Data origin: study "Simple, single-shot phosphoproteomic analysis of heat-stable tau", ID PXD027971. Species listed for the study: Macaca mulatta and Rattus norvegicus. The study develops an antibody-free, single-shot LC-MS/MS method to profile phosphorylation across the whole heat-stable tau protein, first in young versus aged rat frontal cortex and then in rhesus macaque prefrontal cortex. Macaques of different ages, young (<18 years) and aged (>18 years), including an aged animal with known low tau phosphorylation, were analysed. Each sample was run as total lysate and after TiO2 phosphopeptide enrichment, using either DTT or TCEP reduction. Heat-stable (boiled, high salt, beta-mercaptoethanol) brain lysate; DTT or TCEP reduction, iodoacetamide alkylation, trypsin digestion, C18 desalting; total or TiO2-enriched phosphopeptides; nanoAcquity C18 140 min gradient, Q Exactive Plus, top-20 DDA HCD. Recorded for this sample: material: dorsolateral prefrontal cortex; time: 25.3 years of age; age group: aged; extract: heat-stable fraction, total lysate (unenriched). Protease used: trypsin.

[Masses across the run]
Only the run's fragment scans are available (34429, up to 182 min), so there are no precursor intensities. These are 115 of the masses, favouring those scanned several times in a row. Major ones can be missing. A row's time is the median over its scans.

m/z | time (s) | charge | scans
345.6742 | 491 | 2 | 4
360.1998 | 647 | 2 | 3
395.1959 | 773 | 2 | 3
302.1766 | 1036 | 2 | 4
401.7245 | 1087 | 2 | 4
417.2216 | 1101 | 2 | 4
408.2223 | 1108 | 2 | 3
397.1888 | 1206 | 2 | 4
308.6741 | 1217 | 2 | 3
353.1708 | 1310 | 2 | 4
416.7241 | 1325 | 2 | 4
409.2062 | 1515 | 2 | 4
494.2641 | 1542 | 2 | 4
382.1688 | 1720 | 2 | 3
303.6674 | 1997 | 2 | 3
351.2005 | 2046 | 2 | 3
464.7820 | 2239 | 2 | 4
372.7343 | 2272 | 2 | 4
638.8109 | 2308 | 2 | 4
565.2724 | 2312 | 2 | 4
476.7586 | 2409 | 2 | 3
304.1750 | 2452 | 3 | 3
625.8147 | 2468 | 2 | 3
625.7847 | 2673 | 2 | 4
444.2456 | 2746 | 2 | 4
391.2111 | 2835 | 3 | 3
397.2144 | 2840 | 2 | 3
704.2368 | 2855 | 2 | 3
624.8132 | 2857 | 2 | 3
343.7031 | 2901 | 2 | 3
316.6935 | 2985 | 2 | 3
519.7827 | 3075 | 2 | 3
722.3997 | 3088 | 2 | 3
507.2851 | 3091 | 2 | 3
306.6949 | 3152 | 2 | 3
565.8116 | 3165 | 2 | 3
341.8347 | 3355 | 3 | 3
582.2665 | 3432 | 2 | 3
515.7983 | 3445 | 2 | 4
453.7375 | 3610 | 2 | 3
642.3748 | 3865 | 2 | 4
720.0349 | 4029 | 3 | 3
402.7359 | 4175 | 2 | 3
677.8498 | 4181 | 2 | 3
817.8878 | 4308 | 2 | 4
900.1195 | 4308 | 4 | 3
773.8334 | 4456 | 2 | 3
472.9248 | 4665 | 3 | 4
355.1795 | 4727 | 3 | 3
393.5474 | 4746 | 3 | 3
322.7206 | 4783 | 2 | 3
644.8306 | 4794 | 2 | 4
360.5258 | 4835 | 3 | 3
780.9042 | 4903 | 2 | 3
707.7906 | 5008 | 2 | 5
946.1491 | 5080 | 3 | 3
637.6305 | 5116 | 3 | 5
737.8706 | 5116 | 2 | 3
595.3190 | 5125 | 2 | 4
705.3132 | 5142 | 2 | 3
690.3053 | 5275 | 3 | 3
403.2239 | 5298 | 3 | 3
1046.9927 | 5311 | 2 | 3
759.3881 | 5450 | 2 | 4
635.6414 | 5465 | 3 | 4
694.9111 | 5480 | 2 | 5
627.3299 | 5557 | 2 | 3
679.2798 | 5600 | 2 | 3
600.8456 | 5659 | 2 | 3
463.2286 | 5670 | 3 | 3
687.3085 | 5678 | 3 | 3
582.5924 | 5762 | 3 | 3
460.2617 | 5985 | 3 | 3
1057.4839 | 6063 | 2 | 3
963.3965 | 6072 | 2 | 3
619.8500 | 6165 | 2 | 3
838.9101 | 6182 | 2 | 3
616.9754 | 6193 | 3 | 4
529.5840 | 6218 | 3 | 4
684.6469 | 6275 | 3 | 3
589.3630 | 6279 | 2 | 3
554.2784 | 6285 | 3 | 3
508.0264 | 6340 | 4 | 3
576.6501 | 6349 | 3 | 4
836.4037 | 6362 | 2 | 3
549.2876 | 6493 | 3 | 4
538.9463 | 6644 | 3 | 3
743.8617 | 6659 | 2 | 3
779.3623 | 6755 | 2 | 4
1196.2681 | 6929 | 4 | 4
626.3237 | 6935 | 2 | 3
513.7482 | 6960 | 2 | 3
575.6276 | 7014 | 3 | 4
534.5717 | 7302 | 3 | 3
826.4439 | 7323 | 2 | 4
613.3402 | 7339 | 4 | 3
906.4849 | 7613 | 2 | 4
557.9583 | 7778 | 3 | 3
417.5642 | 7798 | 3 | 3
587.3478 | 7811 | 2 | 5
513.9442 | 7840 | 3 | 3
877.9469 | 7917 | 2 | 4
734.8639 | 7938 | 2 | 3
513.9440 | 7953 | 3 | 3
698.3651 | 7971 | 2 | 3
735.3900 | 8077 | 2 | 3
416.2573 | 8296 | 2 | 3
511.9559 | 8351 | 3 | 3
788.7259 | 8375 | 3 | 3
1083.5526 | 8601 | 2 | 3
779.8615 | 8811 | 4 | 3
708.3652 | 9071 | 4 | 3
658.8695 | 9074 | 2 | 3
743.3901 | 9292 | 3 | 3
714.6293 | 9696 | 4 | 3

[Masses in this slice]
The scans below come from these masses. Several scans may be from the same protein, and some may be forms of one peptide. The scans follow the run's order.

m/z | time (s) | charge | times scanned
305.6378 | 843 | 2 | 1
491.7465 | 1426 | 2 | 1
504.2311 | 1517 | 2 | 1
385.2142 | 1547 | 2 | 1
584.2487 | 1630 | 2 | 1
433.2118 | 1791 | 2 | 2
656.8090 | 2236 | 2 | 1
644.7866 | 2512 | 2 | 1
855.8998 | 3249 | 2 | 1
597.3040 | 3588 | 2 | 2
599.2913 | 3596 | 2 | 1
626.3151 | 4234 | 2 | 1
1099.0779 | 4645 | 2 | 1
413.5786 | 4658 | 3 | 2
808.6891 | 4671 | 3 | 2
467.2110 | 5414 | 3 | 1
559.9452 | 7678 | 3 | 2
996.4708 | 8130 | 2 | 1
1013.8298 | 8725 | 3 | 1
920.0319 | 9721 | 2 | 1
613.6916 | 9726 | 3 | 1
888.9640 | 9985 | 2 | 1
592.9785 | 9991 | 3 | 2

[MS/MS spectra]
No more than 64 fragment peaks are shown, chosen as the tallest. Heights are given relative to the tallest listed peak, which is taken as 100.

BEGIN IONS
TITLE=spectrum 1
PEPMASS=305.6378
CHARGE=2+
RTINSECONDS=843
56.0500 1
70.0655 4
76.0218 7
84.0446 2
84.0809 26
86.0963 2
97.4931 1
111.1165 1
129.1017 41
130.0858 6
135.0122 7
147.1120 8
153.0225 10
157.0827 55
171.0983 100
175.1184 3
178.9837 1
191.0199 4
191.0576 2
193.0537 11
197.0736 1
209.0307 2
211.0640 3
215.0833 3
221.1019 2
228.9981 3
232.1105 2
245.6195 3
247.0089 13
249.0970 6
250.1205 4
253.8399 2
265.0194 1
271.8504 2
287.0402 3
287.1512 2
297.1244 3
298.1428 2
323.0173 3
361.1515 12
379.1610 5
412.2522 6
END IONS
First choice: unidentified

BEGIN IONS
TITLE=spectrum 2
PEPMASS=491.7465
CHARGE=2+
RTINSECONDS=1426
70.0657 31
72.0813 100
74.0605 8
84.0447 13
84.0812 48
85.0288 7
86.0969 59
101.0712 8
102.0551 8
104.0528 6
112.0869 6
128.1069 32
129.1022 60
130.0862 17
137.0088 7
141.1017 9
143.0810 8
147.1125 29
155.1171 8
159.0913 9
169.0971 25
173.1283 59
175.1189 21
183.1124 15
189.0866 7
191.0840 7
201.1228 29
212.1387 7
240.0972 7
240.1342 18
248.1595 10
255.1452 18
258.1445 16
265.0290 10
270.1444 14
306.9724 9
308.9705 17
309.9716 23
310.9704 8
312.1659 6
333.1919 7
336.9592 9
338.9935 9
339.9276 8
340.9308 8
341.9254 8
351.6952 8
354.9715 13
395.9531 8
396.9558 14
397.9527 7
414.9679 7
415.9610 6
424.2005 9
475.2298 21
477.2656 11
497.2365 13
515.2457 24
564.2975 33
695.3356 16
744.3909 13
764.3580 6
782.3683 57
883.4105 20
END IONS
First choice: VTSMSTQTK (0.99)
Protein: Charged multivesicular body protein 2B (CHMP2B, A0A1D5QKG9)
Matched peaks: 72.0813 -> imm V, 74.0605 -> imm T, 84.0447 -> imm Q-NH3, 84.0812 -> imm K-NH3, 101.0712 -> imm Q, 104.0528 -> imm M, 129.1022 -> y1-H2O+, 130.0862 -> y1-NH3+, 147.1125 -> y1+, 173.1283 -> a2+, 183.1124 -> b2-H2O+, 201.1228 -> b2+, 248.1595 -> y2+, 270.1444 -> b3-H2O+, 477.2656 -> y4+, 564.2975 -> y5+, 695.3356 -> y6+, 764.3580 -> y7-H2O+, 782.3683 -> y7+, 883.4105 -> y8+

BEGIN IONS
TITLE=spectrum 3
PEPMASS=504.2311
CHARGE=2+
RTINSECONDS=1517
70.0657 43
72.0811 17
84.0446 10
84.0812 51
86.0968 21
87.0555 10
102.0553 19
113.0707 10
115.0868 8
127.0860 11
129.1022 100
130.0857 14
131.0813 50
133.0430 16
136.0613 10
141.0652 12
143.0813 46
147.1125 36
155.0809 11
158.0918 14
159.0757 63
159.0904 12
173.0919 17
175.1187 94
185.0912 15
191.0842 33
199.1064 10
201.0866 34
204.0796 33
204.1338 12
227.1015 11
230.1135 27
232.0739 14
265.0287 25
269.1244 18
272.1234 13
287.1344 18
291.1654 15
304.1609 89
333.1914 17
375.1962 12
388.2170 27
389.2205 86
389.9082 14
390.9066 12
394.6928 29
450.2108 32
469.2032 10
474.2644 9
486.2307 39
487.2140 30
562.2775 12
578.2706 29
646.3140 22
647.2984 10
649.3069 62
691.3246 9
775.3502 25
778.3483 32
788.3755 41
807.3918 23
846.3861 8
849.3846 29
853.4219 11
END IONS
First choice: SAAEAQGMSR (0.99)
Protein: Complexin-3 (CPLX3, G7MY72)
Matched peaks: 84.0446 -> imm E-H2O, 102.0553 -> imm E, 131.0813 -> a2+, 141.0652 -> b2-H2O+, 158.0918 -> y1-NH3+, 159.0757 -> b2+, 175.1187 -> y1+, 230.1135 -> b3+, 272.1234 -> int AAE, 450.2108 -> y4+, 578.2706 -> y5+, 649.3069 -> y6+, 778.3483 -> y7+, 849.3846 -> y8+

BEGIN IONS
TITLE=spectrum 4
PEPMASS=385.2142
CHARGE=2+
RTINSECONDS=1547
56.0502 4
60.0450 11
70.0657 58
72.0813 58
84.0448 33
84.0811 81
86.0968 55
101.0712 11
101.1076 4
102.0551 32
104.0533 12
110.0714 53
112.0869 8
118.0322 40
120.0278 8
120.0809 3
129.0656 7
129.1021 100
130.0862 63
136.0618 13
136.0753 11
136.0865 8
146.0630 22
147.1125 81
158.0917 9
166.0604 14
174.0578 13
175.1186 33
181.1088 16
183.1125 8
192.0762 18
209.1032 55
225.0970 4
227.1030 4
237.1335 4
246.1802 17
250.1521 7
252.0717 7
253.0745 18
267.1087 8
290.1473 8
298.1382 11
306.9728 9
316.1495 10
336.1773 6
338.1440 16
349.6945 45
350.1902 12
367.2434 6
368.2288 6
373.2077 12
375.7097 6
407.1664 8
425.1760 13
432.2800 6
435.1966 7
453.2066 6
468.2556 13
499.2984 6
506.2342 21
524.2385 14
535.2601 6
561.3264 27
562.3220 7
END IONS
First choice: AHESVVK (0.99)
Protein: Cytochrome c oxidase subunit 4 (COX4I1, F7HCZ5)
Matched peaks: 60.0450 -> imm S, 72.0813 -> imm V, 84.0448 -> imm E-H2O, 84.0811 -> imm K-NH3, 101.1076 -> imm K, 102.0551 -> imm E, 110.0714 -> imm H, 129.1021 -> y1-H2O+, 130.0862 -> y1-NH3+, 147.1125 -> y1+, 181.1088 -> a2+, 209.1032 -> b2+, 246.1802 -> y2+, 298.1382 -> int ESV-H2O, 316.1495 -> int ESV, 338.1440 -> b3+, 349.6945 -> y6++, 407.1664 -> b4-H2O+, 425.1760 -> b4+, 432.2800 -> y4+, 453.2066 -> int HESV, 506.2342 -> b5-H2O+, 524.2385 -> b5+, 561.3264 -> y5+

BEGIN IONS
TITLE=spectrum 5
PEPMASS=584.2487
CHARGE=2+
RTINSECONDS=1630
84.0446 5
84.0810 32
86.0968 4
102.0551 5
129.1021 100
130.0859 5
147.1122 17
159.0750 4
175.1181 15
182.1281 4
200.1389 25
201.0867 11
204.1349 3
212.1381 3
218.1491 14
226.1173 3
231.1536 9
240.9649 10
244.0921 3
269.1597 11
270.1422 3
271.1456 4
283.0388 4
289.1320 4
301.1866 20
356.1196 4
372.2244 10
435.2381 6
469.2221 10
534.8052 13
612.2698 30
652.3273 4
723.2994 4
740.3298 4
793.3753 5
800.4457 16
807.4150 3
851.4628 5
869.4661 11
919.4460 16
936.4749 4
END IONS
First choice: unassigned

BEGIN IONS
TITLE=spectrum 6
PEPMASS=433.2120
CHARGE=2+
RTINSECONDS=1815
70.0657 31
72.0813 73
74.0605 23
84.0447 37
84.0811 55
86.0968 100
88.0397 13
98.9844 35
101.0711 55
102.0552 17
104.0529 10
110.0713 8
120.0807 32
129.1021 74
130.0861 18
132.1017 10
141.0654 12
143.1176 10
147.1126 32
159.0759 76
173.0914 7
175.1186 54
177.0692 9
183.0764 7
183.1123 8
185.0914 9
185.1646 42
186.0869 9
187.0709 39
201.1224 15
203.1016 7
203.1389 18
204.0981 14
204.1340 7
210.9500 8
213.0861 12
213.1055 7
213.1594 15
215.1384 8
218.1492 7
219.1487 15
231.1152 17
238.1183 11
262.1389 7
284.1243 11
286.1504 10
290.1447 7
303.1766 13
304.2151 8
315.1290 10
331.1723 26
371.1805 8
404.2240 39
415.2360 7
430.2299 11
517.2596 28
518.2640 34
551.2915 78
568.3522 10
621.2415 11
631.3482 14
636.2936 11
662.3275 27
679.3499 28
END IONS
First choice: DAQFTQR (0.99)
Protein: Complexin-3 (CPLX3, G7MY72)
Matched peaks: 74.0605 -> imm T, 84.0447 -> imm Q-NH3, 88.0397 -> a1+, 101.0711 -> imm Q, 120.0807 -> imm F, 159.0759 -> a2+, 175.1186 -> y1+, 187.0709 -> b2+, 286.1504 -> y2-NH3+, 303.1766 -> y2+, 315.1290 -> b3+, 331.1723 -> y5-H2O++, 404.2240 -> y3+, 551.2915 -> y4+, 662.3275 -> y5-NH3+, 679.3499 -> y5+

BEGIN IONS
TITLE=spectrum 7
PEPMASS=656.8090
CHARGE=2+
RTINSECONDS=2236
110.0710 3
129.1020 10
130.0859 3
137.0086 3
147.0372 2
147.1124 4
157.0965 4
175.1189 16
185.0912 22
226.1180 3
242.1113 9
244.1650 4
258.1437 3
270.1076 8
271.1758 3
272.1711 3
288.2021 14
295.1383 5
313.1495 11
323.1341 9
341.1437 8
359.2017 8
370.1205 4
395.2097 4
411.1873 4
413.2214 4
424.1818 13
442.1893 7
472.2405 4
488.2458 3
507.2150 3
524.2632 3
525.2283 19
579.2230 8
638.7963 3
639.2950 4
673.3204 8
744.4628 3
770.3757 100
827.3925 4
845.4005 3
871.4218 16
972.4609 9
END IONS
First choice: [Gln->pyro-Glu]-QASATTPGQESPR (0.99)
Protein: Zinc finger piccolo-type domain-containing protein (EGK_11633, G7MIM0)
Matched peaks: 157.0965 -> int SP-CO, 175.1189 -> y1+, 185.0912 -> int SP, 242.1113 -> a3+, 270.1076 -> b3+, 272.1711 -> y2+, 313.1495 -> a4+, 323.1341 -> b4-H2O+, 341.1437 -> b4+, 359.2017 -> y3+, 424.1818 -> b5-H2O+, 442.1893 -> b5+, 488.2458 -> y4+, 525.2283 -> b6-H2O+, 673.3204 -> y6+, 770.3757 -> y7+, 871.4218 -> y8+, 972.4609 -> y9+

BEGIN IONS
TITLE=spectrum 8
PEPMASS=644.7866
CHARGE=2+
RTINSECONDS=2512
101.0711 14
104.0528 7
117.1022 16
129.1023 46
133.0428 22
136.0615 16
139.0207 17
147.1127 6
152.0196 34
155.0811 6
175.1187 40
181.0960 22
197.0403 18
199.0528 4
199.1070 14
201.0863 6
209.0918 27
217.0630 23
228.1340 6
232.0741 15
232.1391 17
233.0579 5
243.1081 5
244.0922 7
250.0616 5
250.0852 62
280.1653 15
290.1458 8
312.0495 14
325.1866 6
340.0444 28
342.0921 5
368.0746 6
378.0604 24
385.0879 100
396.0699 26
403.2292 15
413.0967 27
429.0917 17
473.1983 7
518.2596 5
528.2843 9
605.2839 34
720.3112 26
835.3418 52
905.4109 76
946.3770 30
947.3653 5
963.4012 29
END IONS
First choice: EPVQDDSDLDR (0.99)
Protein: Cytoplasmic dynein 1 intermediate chain 1 (DYNC1I1, F6UKZ4)
Matched peaks: 101.0711 -> imm Q, 175.1187 -> y1+, 199.1070 -> a2+, 209.0918 -> b2-H2O+, 290.1458 -> y2+, 325.1866 -> int PVQ, 403.2292 -> y3+, 473.1983 -> y8-H2O++, 518.2596 -> y4+, 605.2839 -> y5+, 720.3112 -> y6+, 835.3418 -> y7+, 946.3770 -> y8-NH3+, 963.4012 -> y8+

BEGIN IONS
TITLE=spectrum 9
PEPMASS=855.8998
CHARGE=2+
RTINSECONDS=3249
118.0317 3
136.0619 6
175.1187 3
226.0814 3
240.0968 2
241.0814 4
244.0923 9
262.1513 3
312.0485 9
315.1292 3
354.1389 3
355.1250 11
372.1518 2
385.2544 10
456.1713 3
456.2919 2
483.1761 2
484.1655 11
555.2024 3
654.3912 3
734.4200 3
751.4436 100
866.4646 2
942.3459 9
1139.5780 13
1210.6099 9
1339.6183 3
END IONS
First choice: QENEAGSEDPPTAPIR (0.99)
Protein: TP53-binding protein 1 (TP53BP1, H9EW55)
Matched peaks: 175.1187 -> y1+, 226.0814 -> int EN-H2O, 240.0968 -> b2-H2O+, 241.0814 -> b2-NH3+, 244.0923 -> int EN, 315.1292 -> int NEA, 354.1389 -> b3-H2O+, 355.1250 -> b3-NH3+, 372.1518 -> b3+, 385.2544 -> y3+, 456.2919 -> y4+, 484.1655 -> b4-NH3+, 555.2024 -> b5-NH3+, 654.3912 -> y6+, 734.4200 -> y7-NH3+, 751.4436 -> y7+, 866.4646 -> y8+, 942.3459 -> b9-H2O+, 1210.6099 -> y12+

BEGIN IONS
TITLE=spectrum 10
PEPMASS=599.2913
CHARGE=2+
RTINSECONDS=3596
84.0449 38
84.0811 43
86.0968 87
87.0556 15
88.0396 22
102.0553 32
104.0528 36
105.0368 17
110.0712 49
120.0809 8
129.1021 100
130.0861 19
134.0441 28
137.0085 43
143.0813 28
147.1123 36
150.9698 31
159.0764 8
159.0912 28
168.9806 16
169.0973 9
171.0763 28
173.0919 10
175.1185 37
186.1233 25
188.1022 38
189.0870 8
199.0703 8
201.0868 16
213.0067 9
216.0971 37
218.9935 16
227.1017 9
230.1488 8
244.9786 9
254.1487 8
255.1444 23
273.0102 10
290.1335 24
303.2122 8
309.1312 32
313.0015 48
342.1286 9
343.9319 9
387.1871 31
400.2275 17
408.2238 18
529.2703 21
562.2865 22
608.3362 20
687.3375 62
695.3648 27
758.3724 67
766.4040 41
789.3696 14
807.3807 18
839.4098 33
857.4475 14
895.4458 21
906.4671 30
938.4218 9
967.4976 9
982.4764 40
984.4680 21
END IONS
First choice: NTSEASSLNFK (0.99)
Protein: Scaffold attachment factor B2 (EGK_09961, A0A8J8XLJ0)
Matched peaks: 84.0449 -> imm E-H2O, 84.0811 -> imm K-NH3, 86.0968 -> imm L/I, 87.0556 -> a1+, 102.0553 -> imm E, 120.0809 -> imm F, 129.1021 -> y1-H2O+, 130.0861 -> y1-NH3+, 147.1123 -> y1+, 188.1022 -> a2+, 199.0703 -> b2-NH3+, 216.0971 -> b2+, 408.2238 -> y3+, 608.3362 -> y5+, 695.3648 -> y6+, 766.4040 -> y7+, 895.4458 -> y8+, 982.4764 -> y9+
Likely interfering peptide: NKTSTTSSMVASAEQPR, charge 3, m/z 598.96; its peaks: 175.1185 -> y1+, 400.2275 -> y3+, 529.2703 -> y4+, 687.3375 -> y6+, 758.3724 -> y7+, 807.3807 -> b8+, 857.4475 -> y8+, 938.4218 -> b9+

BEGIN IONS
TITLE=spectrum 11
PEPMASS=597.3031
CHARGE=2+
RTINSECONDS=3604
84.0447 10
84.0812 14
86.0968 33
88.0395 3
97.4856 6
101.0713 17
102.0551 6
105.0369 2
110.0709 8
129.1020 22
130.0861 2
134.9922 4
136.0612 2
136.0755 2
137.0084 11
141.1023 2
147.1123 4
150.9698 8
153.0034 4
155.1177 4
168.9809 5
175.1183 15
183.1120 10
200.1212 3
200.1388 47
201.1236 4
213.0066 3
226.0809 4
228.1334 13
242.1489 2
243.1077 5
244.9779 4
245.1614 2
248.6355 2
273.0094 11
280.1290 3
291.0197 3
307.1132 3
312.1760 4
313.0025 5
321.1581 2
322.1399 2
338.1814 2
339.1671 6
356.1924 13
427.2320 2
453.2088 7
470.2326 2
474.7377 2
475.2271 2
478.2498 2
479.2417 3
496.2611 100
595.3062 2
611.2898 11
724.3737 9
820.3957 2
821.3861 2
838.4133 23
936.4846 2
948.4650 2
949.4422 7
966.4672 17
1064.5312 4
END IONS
First choice: NLQNLDPSHR (0.99)
Protein: Cholecystokinin (CCK, F6QMJ5)
Matched peaks: 84.0447 -> imm Q-NH3, 86.0968 -> imm L/I, 88.0395 -> imm D, 101.0713 -> imm Q, 110.0709 -> imm H, 175.1183 -> y1+, 200.1388 -> a2+, 228.1334 -> b2+, 242.1489 -> int LQ, 243.1077 -> int QN, 312.1760 -> y2+, 338.1814 -> b3-H2O+, 339.1671 -> b3-NH3+, 356.1924 -> b3+, 453.2088 -> b4-NH3+, 470.2326 -> b4+, 474.7377 -> y8-H2O++, 475.2271 -> y8-NH3++, 478.2498 -> y4-H2O+, 479.2417 -> y4-NH3+, 496.2611 -> y4+, 611.2898 -> y5+, 724.3737 -> y6+, 820.3957 -> y7-H2O+, 821.3861 -> y7-NH3+, 838.4133 -> y7+, 948.4650 -> y8-H2O+, 949.4422 -> y8-NH3+, 966.4672 -> y8+

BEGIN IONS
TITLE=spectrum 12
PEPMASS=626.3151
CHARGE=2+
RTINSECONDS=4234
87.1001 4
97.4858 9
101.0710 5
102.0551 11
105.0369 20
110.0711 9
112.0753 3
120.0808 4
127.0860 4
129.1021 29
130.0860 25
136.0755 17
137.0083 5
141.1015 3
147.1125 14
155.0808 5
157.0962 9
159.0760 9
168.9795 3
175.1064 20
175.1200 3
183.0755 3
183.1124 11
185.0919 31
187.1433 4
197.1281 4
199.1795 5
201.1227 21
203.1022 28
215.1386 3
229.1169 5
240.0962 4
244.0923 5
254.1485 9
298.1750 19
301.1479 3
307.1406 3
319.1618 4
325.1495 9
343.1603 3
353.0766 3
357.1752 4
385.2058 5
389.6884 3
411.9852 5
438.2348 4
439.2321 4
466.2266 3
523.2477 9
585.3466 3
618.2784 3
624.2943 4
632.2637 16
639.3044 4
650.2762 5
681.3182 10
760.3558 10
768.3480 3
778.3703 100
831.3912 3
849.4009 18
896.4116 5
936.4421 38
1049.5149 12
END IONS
First choice: TTLSAPGTGFGDK (0.99)
Protein: Nuclear pore complex protein Nup153 (NUP153, F6V9A5)
Matched peaks: 120.0808 -> imm F, 127.0860 -> int PG-CO, 129.1021 -> y1-H2O+, 130.0860 -> y1-NH3+, 147.1125 -> y1+, 155.0808 -> int PG, 159.0760 -> int SA, 175.1064 -> a2+, 183.1124 -> int LS-H2O, 185.0919 -> b2-H2O+, 187.1433 -> int TL-CO, 197.1281 -> int TL-H2O, 201.1227 -> int LS, 203.1022 -> b2+, 215.1386 -> int TL, 298.1750 -> b3-H2O+, 301.1479 -> y3-H2O+, 319.1618 -> y3+, 385.2058 -> b4-H2O+, 389.6884 -> y8++, 466.2266 -> y4+, 523.2477 -> y5+, 624.2943 -> y6+, 681.3182 -> y7+, 760.3558 -> y8-H2O+, 778.3703 -> y8+, 831.3912 -> y9-H2O+, 849.4009 -> y9+, 936.4421 -> y10+, 1049.5149 -> y11+

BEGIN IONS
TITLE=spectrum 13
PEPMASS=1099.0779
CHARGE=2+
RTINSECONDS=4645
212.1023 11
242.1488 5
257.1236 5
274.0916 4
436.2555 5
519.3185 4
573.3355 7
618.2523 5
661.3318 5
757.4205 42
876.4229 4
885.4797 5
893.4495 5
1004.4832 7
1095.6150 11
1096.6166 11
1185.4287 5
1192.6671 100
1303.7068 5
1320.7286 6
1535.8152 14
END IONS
First choice: LQQQYSQQPPLQPSPVTTR with an M+1 precursor (0.90)
Protein: Torsin-1A-interacting protein 1 (EGK_01892, G7MF61)
Matched peaks: 242.1488 -> b2+, 257.1236 -> int QQ, 436.2555 -> int QPPL, 573.3355 -> y5+, 661.3318 -> b5+, 757.4205 -> y7+, 876.4229 -> b7+, 885.4797 -> y8+, 1004.4832 -> b8+, 1095.6150 -> y10+, 1096.6166 -> y10+ M+1, 1192.6671 -> y11+, 1303.7068 -> y12-NH3+, 1320.7286 -> y12+, 1535.8152 -> y14+

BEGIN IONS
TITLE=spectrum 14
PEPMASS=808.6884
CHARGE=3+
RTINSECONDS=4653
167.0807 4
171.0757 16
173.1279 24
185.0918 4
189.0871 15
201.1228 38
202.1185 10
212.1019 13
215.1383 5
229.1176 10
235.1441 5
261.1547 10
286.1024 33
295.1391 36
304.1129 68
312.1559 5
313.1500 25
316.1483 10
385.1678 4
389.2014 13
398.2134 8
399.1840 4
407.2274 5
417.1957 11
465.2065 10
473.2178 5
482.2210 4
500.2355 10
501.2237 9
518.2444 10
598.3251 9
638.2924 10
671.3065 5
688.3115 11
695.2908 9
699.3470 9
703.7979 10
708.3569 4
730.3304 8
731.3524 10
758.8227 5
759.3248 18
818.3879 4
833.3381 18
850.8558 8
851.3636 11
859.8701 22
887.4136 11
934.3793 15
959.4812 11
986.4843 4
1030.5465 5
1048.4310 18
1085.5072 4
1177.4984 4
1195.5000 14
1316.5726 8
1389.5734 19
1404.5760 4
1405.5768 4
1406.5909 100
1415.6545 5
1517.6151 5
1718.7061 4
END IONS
First choice: TSDLTSTPSQPNFNTCTQCHNK (0.99)
Protein: Zinc finger piccolo-type domain-containing protein (EGK_11633, G7MIM0)
Matched peaks: 167.0807 -> int PS-H2O, 171.0757 -> b2-H2O+, 185.0918 -> int PS, 189.0871 -> b2+, 201.1228 -> int DL-CO, 212.1019 -> int PN, 215.1383 -> int LT, 229.1176 -> int DL, 261.1547 -> y2+, 286.1024 -> b3-H2O+, 295.1391 -> int PSQ-H2O, 304.1129 -> b3+, 313.1500 -> int PSQ, 316.1483 -> int SDL, 389.2014 -> a4+, 398.2134 -> y3+, 399.1840 -> b4-H2O+, 417.1957 -> b4+, 500.2355 -> b5-H2O+, 501.2237 -> y4+, 518.2444 -> b5+, 688.3115 -> b7-H2O+, 695.2908 -> y12-NH3++, 703.7979 -> y12++, 730.3304 -> y6+, 758.8227 -> y13-H2O++, 833.3381 -> y7+, 850.8558 -> y15-H2O++, 851.3636 -> y15-NH3++, 859.8701 -> y15++, 934.3793 -> y8+, 1048.4310 -> y9+, 1177.4984 -> y10-H2O+, 1195.5000 -> y10+, 1389.5734 -> y12-NH3+, 1406.5909 -> y12+, 1517.6151 -> y13-NH3+

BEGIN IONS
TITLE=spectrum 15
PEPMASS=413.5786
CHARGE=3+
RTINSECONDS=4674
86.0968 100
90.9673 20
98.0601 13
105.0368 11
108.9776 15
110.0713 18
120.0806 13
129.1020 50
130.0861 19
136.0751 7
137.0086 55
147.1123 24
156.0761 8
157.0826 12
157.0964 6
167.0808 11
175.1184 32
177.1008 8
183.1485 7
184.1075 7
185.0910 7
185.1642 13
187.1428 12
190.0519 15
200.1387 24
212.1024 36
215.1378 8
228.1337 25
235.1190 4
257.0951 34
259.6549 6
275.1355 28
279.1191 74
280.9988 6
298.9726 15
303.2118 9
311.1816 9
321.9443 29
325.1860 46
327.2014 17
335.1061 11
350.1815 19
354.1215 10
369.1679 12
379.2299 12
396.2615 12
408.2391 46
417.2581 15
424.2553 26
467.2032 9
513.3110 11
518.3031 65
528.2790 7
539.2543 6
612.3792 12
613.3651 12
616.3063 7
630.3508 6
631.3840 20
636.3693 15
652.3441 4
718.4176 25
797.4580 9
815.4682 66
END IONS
First choice: TPKPPLSTGGKR (0.95)
Protein: Putative homeodomain transcription factor 2 (PHTF2, F7EGG0)
Matched peaks: 86.0968 -> imm L/I, 175.1184 -> y1+, 259.6549 -> y5++, 303.2118 -> y2+, 327.2014 -> b3+, 396.2615 -> a4+, 408.2391 -> y8++, 417.2581 -> y4+, 424.2553 -> b4+, 518.3031 -> y5+, 718.4176 -> y7+, 797.4580 -> y8-H2O+, 815.4682 -> y8+

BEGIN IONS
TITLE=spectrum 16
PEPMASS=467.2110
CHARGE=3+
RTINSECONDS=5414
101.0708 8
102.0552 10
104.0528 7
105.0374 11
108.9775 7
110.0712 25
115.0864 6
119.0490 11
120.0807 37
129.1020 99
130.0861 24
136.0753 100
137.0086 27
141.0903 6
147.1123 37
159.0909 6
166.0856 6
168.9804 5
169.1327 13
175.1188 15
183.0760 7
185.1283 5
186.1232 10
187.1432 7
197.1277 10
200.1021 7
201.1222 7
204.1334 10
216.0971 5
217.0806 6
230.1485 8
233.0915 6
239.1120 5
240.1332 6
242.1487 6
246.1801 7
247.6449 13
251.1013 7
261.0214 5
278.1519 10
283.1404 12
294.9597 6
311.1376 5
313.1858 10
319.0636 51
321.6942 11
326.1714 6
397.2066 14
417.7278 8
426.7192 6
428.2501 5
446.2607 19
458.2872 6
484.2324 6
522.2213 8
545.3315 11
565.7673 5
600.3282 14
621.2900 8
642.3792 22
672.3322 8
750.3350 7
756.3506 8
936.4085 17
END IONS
First choice: YDGKWEVDEMK (0.95)
Protein: Calnexin (EGK_17229, G7MUJ0)
Matched peaks: 102.0552 -> imm E, 104.0528 -> imm M, 129.1020 -> y1-H2O+, 130.0861 -> y1-NH3+, 136.0753 -> imm Y, 147.1123 -> y1+, 159.0909 -> imm W, 251.1013 -> a2+, 278.1519 -> y2+, 522.2213 -> y4+, 621.2900 -> y5+, 750.3350 -> y6+, 936.4085 -> y7+

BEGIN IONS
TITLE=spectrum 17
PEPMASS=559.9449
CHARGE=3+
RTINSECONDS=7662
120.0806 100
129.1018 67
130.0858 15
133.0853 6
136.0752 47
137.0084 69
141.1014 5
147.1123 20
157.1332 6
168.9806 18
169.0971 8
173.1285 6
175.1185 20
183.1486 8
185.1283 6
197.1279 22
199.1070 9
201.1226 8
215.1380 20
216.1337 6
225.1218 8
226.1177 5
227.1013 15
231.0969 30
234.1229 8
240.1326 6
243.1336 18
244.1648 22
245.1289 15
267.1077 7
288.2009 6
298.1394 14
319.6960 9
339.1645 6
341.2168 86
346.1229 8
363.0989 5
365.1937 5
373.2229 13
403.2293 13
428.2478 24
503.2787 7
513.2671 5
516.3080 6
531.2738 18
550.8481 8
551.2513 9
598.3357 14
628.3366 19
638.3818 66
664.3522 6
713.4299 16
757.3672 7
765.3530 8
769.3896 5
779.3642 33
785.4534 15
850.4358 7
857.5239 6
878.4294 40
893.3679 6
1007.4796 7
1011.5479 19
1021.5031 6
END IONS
First choice: no confident match

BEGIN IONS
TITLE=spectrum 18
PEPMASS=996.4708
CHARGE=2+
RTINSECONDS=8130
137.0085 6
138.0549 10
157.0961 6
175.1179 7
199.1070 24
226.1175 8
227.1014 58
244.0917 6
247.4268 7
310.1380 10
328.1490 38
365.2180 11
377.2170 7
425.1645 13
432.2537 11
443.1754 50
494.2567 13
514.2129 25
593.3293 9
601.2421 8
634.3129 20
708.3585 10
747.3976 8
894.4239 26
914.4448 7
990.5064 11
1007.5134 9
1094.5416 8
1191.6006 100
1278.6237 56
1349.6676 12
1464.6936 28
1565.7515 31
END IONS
First choice: EAPETDASPSLWDVEFAK (0.90)
Protein: Small ribosomal subunit protein mS31 (MRPS31, A0A5F7ZWU0)
Matched peaks: 199.1070 -> int PE-CO, 227.1014 -> int PE, 310.1380 -> int PET-H2O, 328.1490 -> int PET, 365.2180 -> y3+, 443.1754 -> int PETD, 494.2567 -> y4+, 514.2129 -> int PETDA, 593.3293 -> y5+, 601.2421 -> int PETDAS, 708.3585 -> y6+, 894.4239 -> y7+, 990.5064 -> y8-NH3+, 1007.5134 -> y8+, 1094.5416 -> y9+, 1191.6006 -> y10+, 1278.6237 -> y11+, 1349.6676 -> y12+, 1464.6936 -> y13+, 1565.7515 -> y14+

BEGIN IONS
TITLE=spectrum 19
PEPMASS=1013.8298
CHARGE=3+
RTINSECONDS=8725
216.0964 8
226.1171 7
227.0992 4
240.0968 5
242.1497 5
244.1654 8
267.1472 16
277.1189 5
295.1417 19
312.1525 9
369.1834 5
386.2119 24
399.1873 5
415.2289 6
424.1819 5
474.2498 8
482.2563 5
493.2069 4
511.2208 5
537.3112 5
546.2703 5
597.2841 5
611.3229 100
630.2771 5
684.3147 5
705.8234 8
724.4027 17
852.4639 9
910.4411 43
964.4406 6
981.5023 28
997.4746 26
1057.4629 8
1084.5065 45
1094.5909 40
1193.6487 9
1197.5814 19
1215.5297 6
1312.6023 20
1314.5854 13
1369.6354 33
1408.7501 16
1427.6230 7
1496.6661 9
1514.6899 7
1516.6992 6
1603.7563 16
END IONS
First choice: VADPVDSSNLDTC[Carbamidomethyl]GSISQVIEQLPQPNR (0.90)
Protein: TP53-binding protein 1 (TP53BP1, H9EW55)
Matched peaks: 312.1525 -> int DPV, 369.1834 -> y3-NH3+, 386.2119 -> y3+, 399.1873 -> int PVDS, 482.2563 -> b5+, 597.2841 -> b6+, 611.3229 -> y5+, 684.3147 -> b7+, 724.4027 -> y6+, 852.4639 -> y7+, 981.5023 -> y8+, 1094.5909 -> y9+, 1193.6487 -> y10+, 1408.7501 -> y12+

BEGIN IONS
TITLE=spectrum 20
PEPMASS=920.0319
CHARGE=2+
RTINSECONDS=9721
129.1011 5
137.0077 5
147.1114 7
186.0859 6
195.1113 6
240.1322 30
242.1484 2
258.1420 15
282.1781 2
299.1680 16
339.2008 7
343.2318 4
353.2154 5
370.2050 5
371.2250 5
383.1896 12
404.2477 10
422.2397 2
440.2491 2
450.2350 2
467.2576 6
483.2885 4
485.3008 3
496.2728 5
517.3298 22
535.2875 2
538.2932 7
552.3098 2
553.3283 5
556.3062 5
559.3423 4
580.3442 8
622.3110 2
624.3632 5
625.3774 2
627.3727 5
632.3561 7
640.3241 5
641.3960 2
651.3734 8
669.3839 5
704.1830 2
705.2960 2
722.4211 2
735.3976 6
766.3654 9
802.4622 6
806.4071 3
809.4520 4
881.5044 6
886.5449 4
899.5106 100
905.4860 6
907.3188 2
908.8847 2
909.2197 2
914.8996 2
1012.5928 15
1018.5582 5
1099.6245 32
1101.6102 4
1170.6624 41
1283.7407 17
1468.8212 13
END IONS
First choice: ASVLGQLASLPGLDLGSLK (0.99)
Protein: Complexin-3 (CPLX3, G7MY72)
Matched peaks: 129.1011 -> y1-H2O+, 147.1114 -> y1+, 186.0859 -> int GQ, 240.1322 -> b3-H2O+, 242.1484 -> int QL, 258.1420 -> b3+, 299.1680 -> int LGQ, 343.2318 -> a4+, 353.2154 -> b4-H2O+, 370.2050 -> int GQLA, 371.2250 -> b4+, 383.1896 -> int PGLD, 404.2477 -> y4+, 496.2728 -> int PGLDL, 517.3298 -> y5+, 538.2932 -> b6-H2O+, 556.3062 -> b6+, 632.3561 -> y6+, 641.3960 -> a7+, 651.3734 -> b7-H2O+, 669.3839 -> b7+, 802.4622 -> y8+, 881.5044 -> y9-H2O+, 899.5106 -> y9+, 1012.5928 -> y10+, 1099.6245 -> y11+, 1170.6624 -> y12+, 1283.7407 -> y13+, 1468.8212 -> y15+

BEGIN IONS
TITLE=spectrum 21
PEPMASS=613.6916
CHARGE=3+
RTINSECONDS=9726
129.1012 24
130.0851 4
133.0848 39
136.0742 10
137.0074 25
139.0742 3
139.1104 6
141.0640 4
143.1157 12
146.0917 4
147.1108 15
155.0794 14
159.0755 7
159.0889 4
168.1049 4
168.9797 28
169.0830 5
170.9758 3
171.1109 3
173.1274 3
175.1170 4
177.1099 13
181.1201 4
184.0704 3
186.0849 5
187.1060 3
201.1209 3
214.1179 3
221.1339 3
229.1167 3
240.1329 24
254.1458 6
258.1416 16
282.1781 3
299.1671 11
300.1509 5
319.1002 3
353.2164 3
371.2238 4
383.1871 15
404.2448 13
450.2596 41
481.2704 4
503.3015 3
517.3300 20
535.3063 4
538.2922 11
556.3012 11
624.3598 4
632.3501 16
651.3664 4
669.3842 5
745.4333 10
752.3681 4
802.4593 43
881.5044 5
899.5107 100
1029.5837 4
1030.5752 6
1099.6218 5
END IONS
The same neutral mass as scan 20, at another charge and at about the same time. Recurring here: scan 20's b7+, y1+, y4+, y5+, y6+, y8+, y9+ and y11+.
First choice: ASVLGQLASLPGLDLGSLK (0.99)
Protein: Complexin-3 (CPLX3, G7MY72)
Matched peaks: 129.1012 -> y1-H2O+, 130.0851 -> y1-NH3+, 141.0640 -> b2-H2O+, 143.1157 -> int LG-CO, 147.1108 -> y1+, 155.0794 -> int PG, 159.0755 -> b2+, 171.1109 -> int LG, 173.1274 -> int SL-CO, 186.0849 -> int GQ, 187.1060 -> int SV, 201.1209 -> int SL, 229.1167 -> int LD, 240.1329 -> b3-H2O+, 258.1416 -> b3+, 299.1671 -> int LGQ, 353.2164 -> b4-H2O+, 371.2238 -> b4+, 383.1871 -> int PGLD, 404.2448 -> y4+, 450.2596 -> y9++, 517.3300 -> y5+, 538.2922 -> b6-H2O+, 556.3012 -> b6+, 632.3501 -> y6+, 651.3664 -> b7-H2O+, 669.3842 -> b7+, 745.4333 -> y7+, 802.4593 -> y8+, 881.5044 -> y9-H2O+, 899.5107 -> y9+, 1099.6218 -> y11+

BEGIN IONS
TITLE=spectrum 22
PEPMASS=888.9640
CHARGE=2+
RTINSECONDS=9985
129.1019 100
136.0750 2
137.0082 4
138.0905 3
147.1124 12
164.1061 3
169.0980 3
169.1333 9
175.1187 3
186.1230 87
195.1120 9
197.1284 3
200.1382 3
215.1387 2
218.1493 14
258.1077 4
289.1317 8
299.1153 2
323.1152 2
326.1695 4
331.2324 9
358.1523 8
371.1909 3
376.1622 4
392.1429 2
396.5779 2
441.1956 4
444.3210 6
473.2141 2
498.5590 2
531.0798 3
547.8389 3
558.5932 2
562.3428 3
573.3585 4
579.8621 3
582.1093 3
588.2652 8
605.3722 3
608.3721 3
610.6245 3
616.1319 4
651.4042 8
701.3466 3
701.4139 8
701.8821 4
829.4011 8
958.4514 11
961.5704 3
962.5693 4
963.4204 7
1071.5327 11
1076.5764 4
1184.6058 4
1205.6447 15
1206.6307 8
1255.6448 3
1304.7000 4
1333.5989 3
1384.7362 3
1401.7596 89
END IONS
First choice: SCGKPVEDFIQELLAK (0.99)
Protein: Protein phosphatase 1 regulatory subunit 14 (PPP1R14A, F6XFX8)
Matched peaks: 129.1019 -> y1-H2O+, 147.1124 -> y1+, 200.1382 -> y2-H2O+, 218.1493 -> y2+, 289.1317 -> int CGK, 326.1695 -> int PVE, 331.2324 -> y3+, 358.1523 -> b4-H2O+, 371.1909 -> int IQE, 376.1622 -> b4+, 392.1429 -> int EDF, 441.1956 -> int PVED, 444.3210 -> y4+, 473.2141 -> b5+, 573.3585 -> y5+, 588.2652 -> int PVEDF, 701.3466 -> int PVEDFI, 701.4139 -> y6+, 961.5704 -> y8+, 963.4204 -> b9+, 1205.6447 -> y10+, 1304.7000 -> y11+, 1333.5989 -> b12+, 1384.7362 -> y12-NH3+, 1401.7596 -> y12+

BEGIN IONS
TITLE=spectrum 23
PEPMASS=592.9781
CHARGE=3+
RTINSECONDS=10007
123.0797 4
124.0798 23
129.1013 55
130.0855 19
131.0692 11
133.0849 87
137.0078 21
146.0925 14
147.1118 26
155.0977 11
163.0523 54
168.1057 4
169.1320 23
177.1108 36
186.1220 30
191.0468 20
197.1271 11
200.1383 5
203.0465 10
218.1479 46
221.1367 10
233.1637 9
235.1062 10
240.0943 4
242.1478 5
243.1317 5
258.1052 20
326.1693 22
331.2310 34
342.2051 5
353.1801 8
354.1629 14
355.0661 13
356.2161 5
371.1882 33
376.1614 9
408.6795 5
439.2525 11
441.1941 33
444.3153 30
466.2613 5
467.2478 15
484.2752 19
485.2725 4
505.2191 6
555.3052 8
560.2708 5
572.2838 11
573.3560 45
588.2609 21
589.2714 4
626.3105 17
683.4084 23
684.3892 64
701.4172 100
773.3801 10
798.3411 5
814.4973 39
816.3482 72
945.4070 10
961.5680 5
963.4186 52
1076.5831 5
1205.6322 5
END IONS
Same neutral mass as scan 22, in a different charge state and at about the same time. Shared peaks include that scan's y1+, y2+, y3+, y4+, y5+, y6+, y8+ and y10+.
First choice: SCGKPVEDFIQELLAK (0.99)
Protein: Protein phosphatase 1 regulatory subunit 14 (PPP1R14A, F6XFX8)
Matched peaks: 129.1013 -> y1-H2O+, 130.0855 -> y1-NH3+, 147.1118 -> y1+, 163.0523 -> a2+, 169.1320 -> int PV-CO, 186.1220 -> int GK, 191.0468 -> b2+, 197.1271 -> int PV, 200.1383 -> y2-H2O+, 218.1479 -> y2+, 240.0943 -> int QE-H2O, 242.1478 -> int IQ, 243.1317 -> int EL, 258.1052 -> int QE, 326.1693 -> int PVE, 331.2310 -> y3+, 342.2051 -> y6-H2O++, 353.1801 -> int IQE-H2O, 356.2161 -> int ELL, 371.1882 -> int IQE, 376.1614 -> b4+, 408.6795 -> b8++, 441.1941 -> int PVED, 444.3153 -> y4+, 484.2752 -> int IQEL, 572.2838 -> b6+, 573.3560 -> y5+, 588.2609 -> int PVEDF, 683.4084 -> y6-H2O+, 684.3892 -> y6-NH3+, 701.4172 -> y6+, 798.3411 -> b8-H2O+, 814.4973 -> y7+, 816.3482 -> b8+, 945.4070 -> b9-H2O+, 961.5680 -> y8+, 963.4186 -> b9+, 1076.5831 -> y9+, 1205.6322 -> y10+

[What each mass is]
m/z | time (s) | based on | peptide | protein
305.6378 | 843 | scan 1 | unknown | -
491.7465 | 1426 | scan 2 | VTSMSTQTK | CHMP2B
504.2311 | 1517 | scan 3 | SAAEAQGMSR | CPLX3
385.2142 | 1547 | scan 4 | AHESVVK | COX4I1
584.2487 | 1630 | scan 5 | unknown | -
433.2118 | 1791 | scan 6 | DAQFTQR | CPLX3
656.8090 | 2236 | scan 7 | [Gln->pyro-Glu]-QASATTPGQESPR | Zinc finger piccolo-type domain-containing protein (G7MIM0)
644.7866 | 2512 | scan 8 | EPVQDDSDLDR | DYNC1I1
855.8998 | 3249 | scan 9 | QENEAGSEDPPTAPIR | TP53BP1
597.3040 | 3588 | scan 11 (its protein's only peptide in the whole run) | NLQNLDPSHR | CCK (rests on one peptide)
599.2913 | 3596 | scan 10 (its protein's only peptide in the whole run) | NTSEASSLNFK | Scaffold attachment factor B2 (A0A8J8XLJ0) (rests on one peptide)
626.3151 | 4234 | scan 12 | TTLSAPGTGFGDK | NUP153
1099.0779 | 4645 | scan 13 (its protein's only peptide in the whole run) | LQQQYSQQPPLQPSPVTTR with an M+1 precursor | Torsin-1A-interacting protein 1 (G7MF61) (rests on one peptide)
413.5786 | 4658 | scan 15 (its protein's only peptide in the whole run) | TPKPPLSTGGKR | PHTF2 (rests on one peptide)
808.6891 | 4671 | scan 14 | TSDLTSTPSQPNFNTCTQCHNK | Zinc finger piccolo-type domain-containing protein (G7MIM0)
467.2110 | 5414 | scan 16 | YDGKWEVDEMK | Calnexin (G7MUJ0)
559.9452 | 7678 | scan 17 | unknown | -
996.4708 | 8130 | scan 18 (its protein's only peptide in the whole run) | EAPETDASPSLWDVEFAK | MRPS31 (rests on one peptide)
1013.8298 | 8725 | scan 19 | VADPVDSSNLDTC[Carbamidomethyl]GSISQVIEQLPQPNR | TP53BP1
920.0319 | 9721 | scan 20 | ASVLGQLASLPGLDLGSLK | CPLX3
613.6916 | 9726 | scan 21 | ASVLGQLASLPGLDLGSLK | CPLX3
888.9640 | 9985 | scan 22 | SCGKPVEDFIQELLAK | PPP1R14A
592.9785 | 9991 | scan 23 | SCGKPVEDFIQELLAK | PPP1R14A

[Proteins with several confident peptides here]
- Scans 3, 6, 20 and 21: 3 peptides of Complexin-3 (CPLX3, G7MY72). These scans cover residues 32-41, 59-65 and 120-138 of its 158 residues.
- Scans 7 and 14: 2 peptides of Zinc finger piccolo-type domain-containing protein (EGK_11633, G7MIM0). These scans cover residues 70-82 and 117-138 of its 4131 residues.
- Scans 9 and 19: 2 peptides of TP53-binding protein 1 (TP53BP1, H9EW55). These scans cover residues 94-121 and 1049-1064 of its 1977 residues.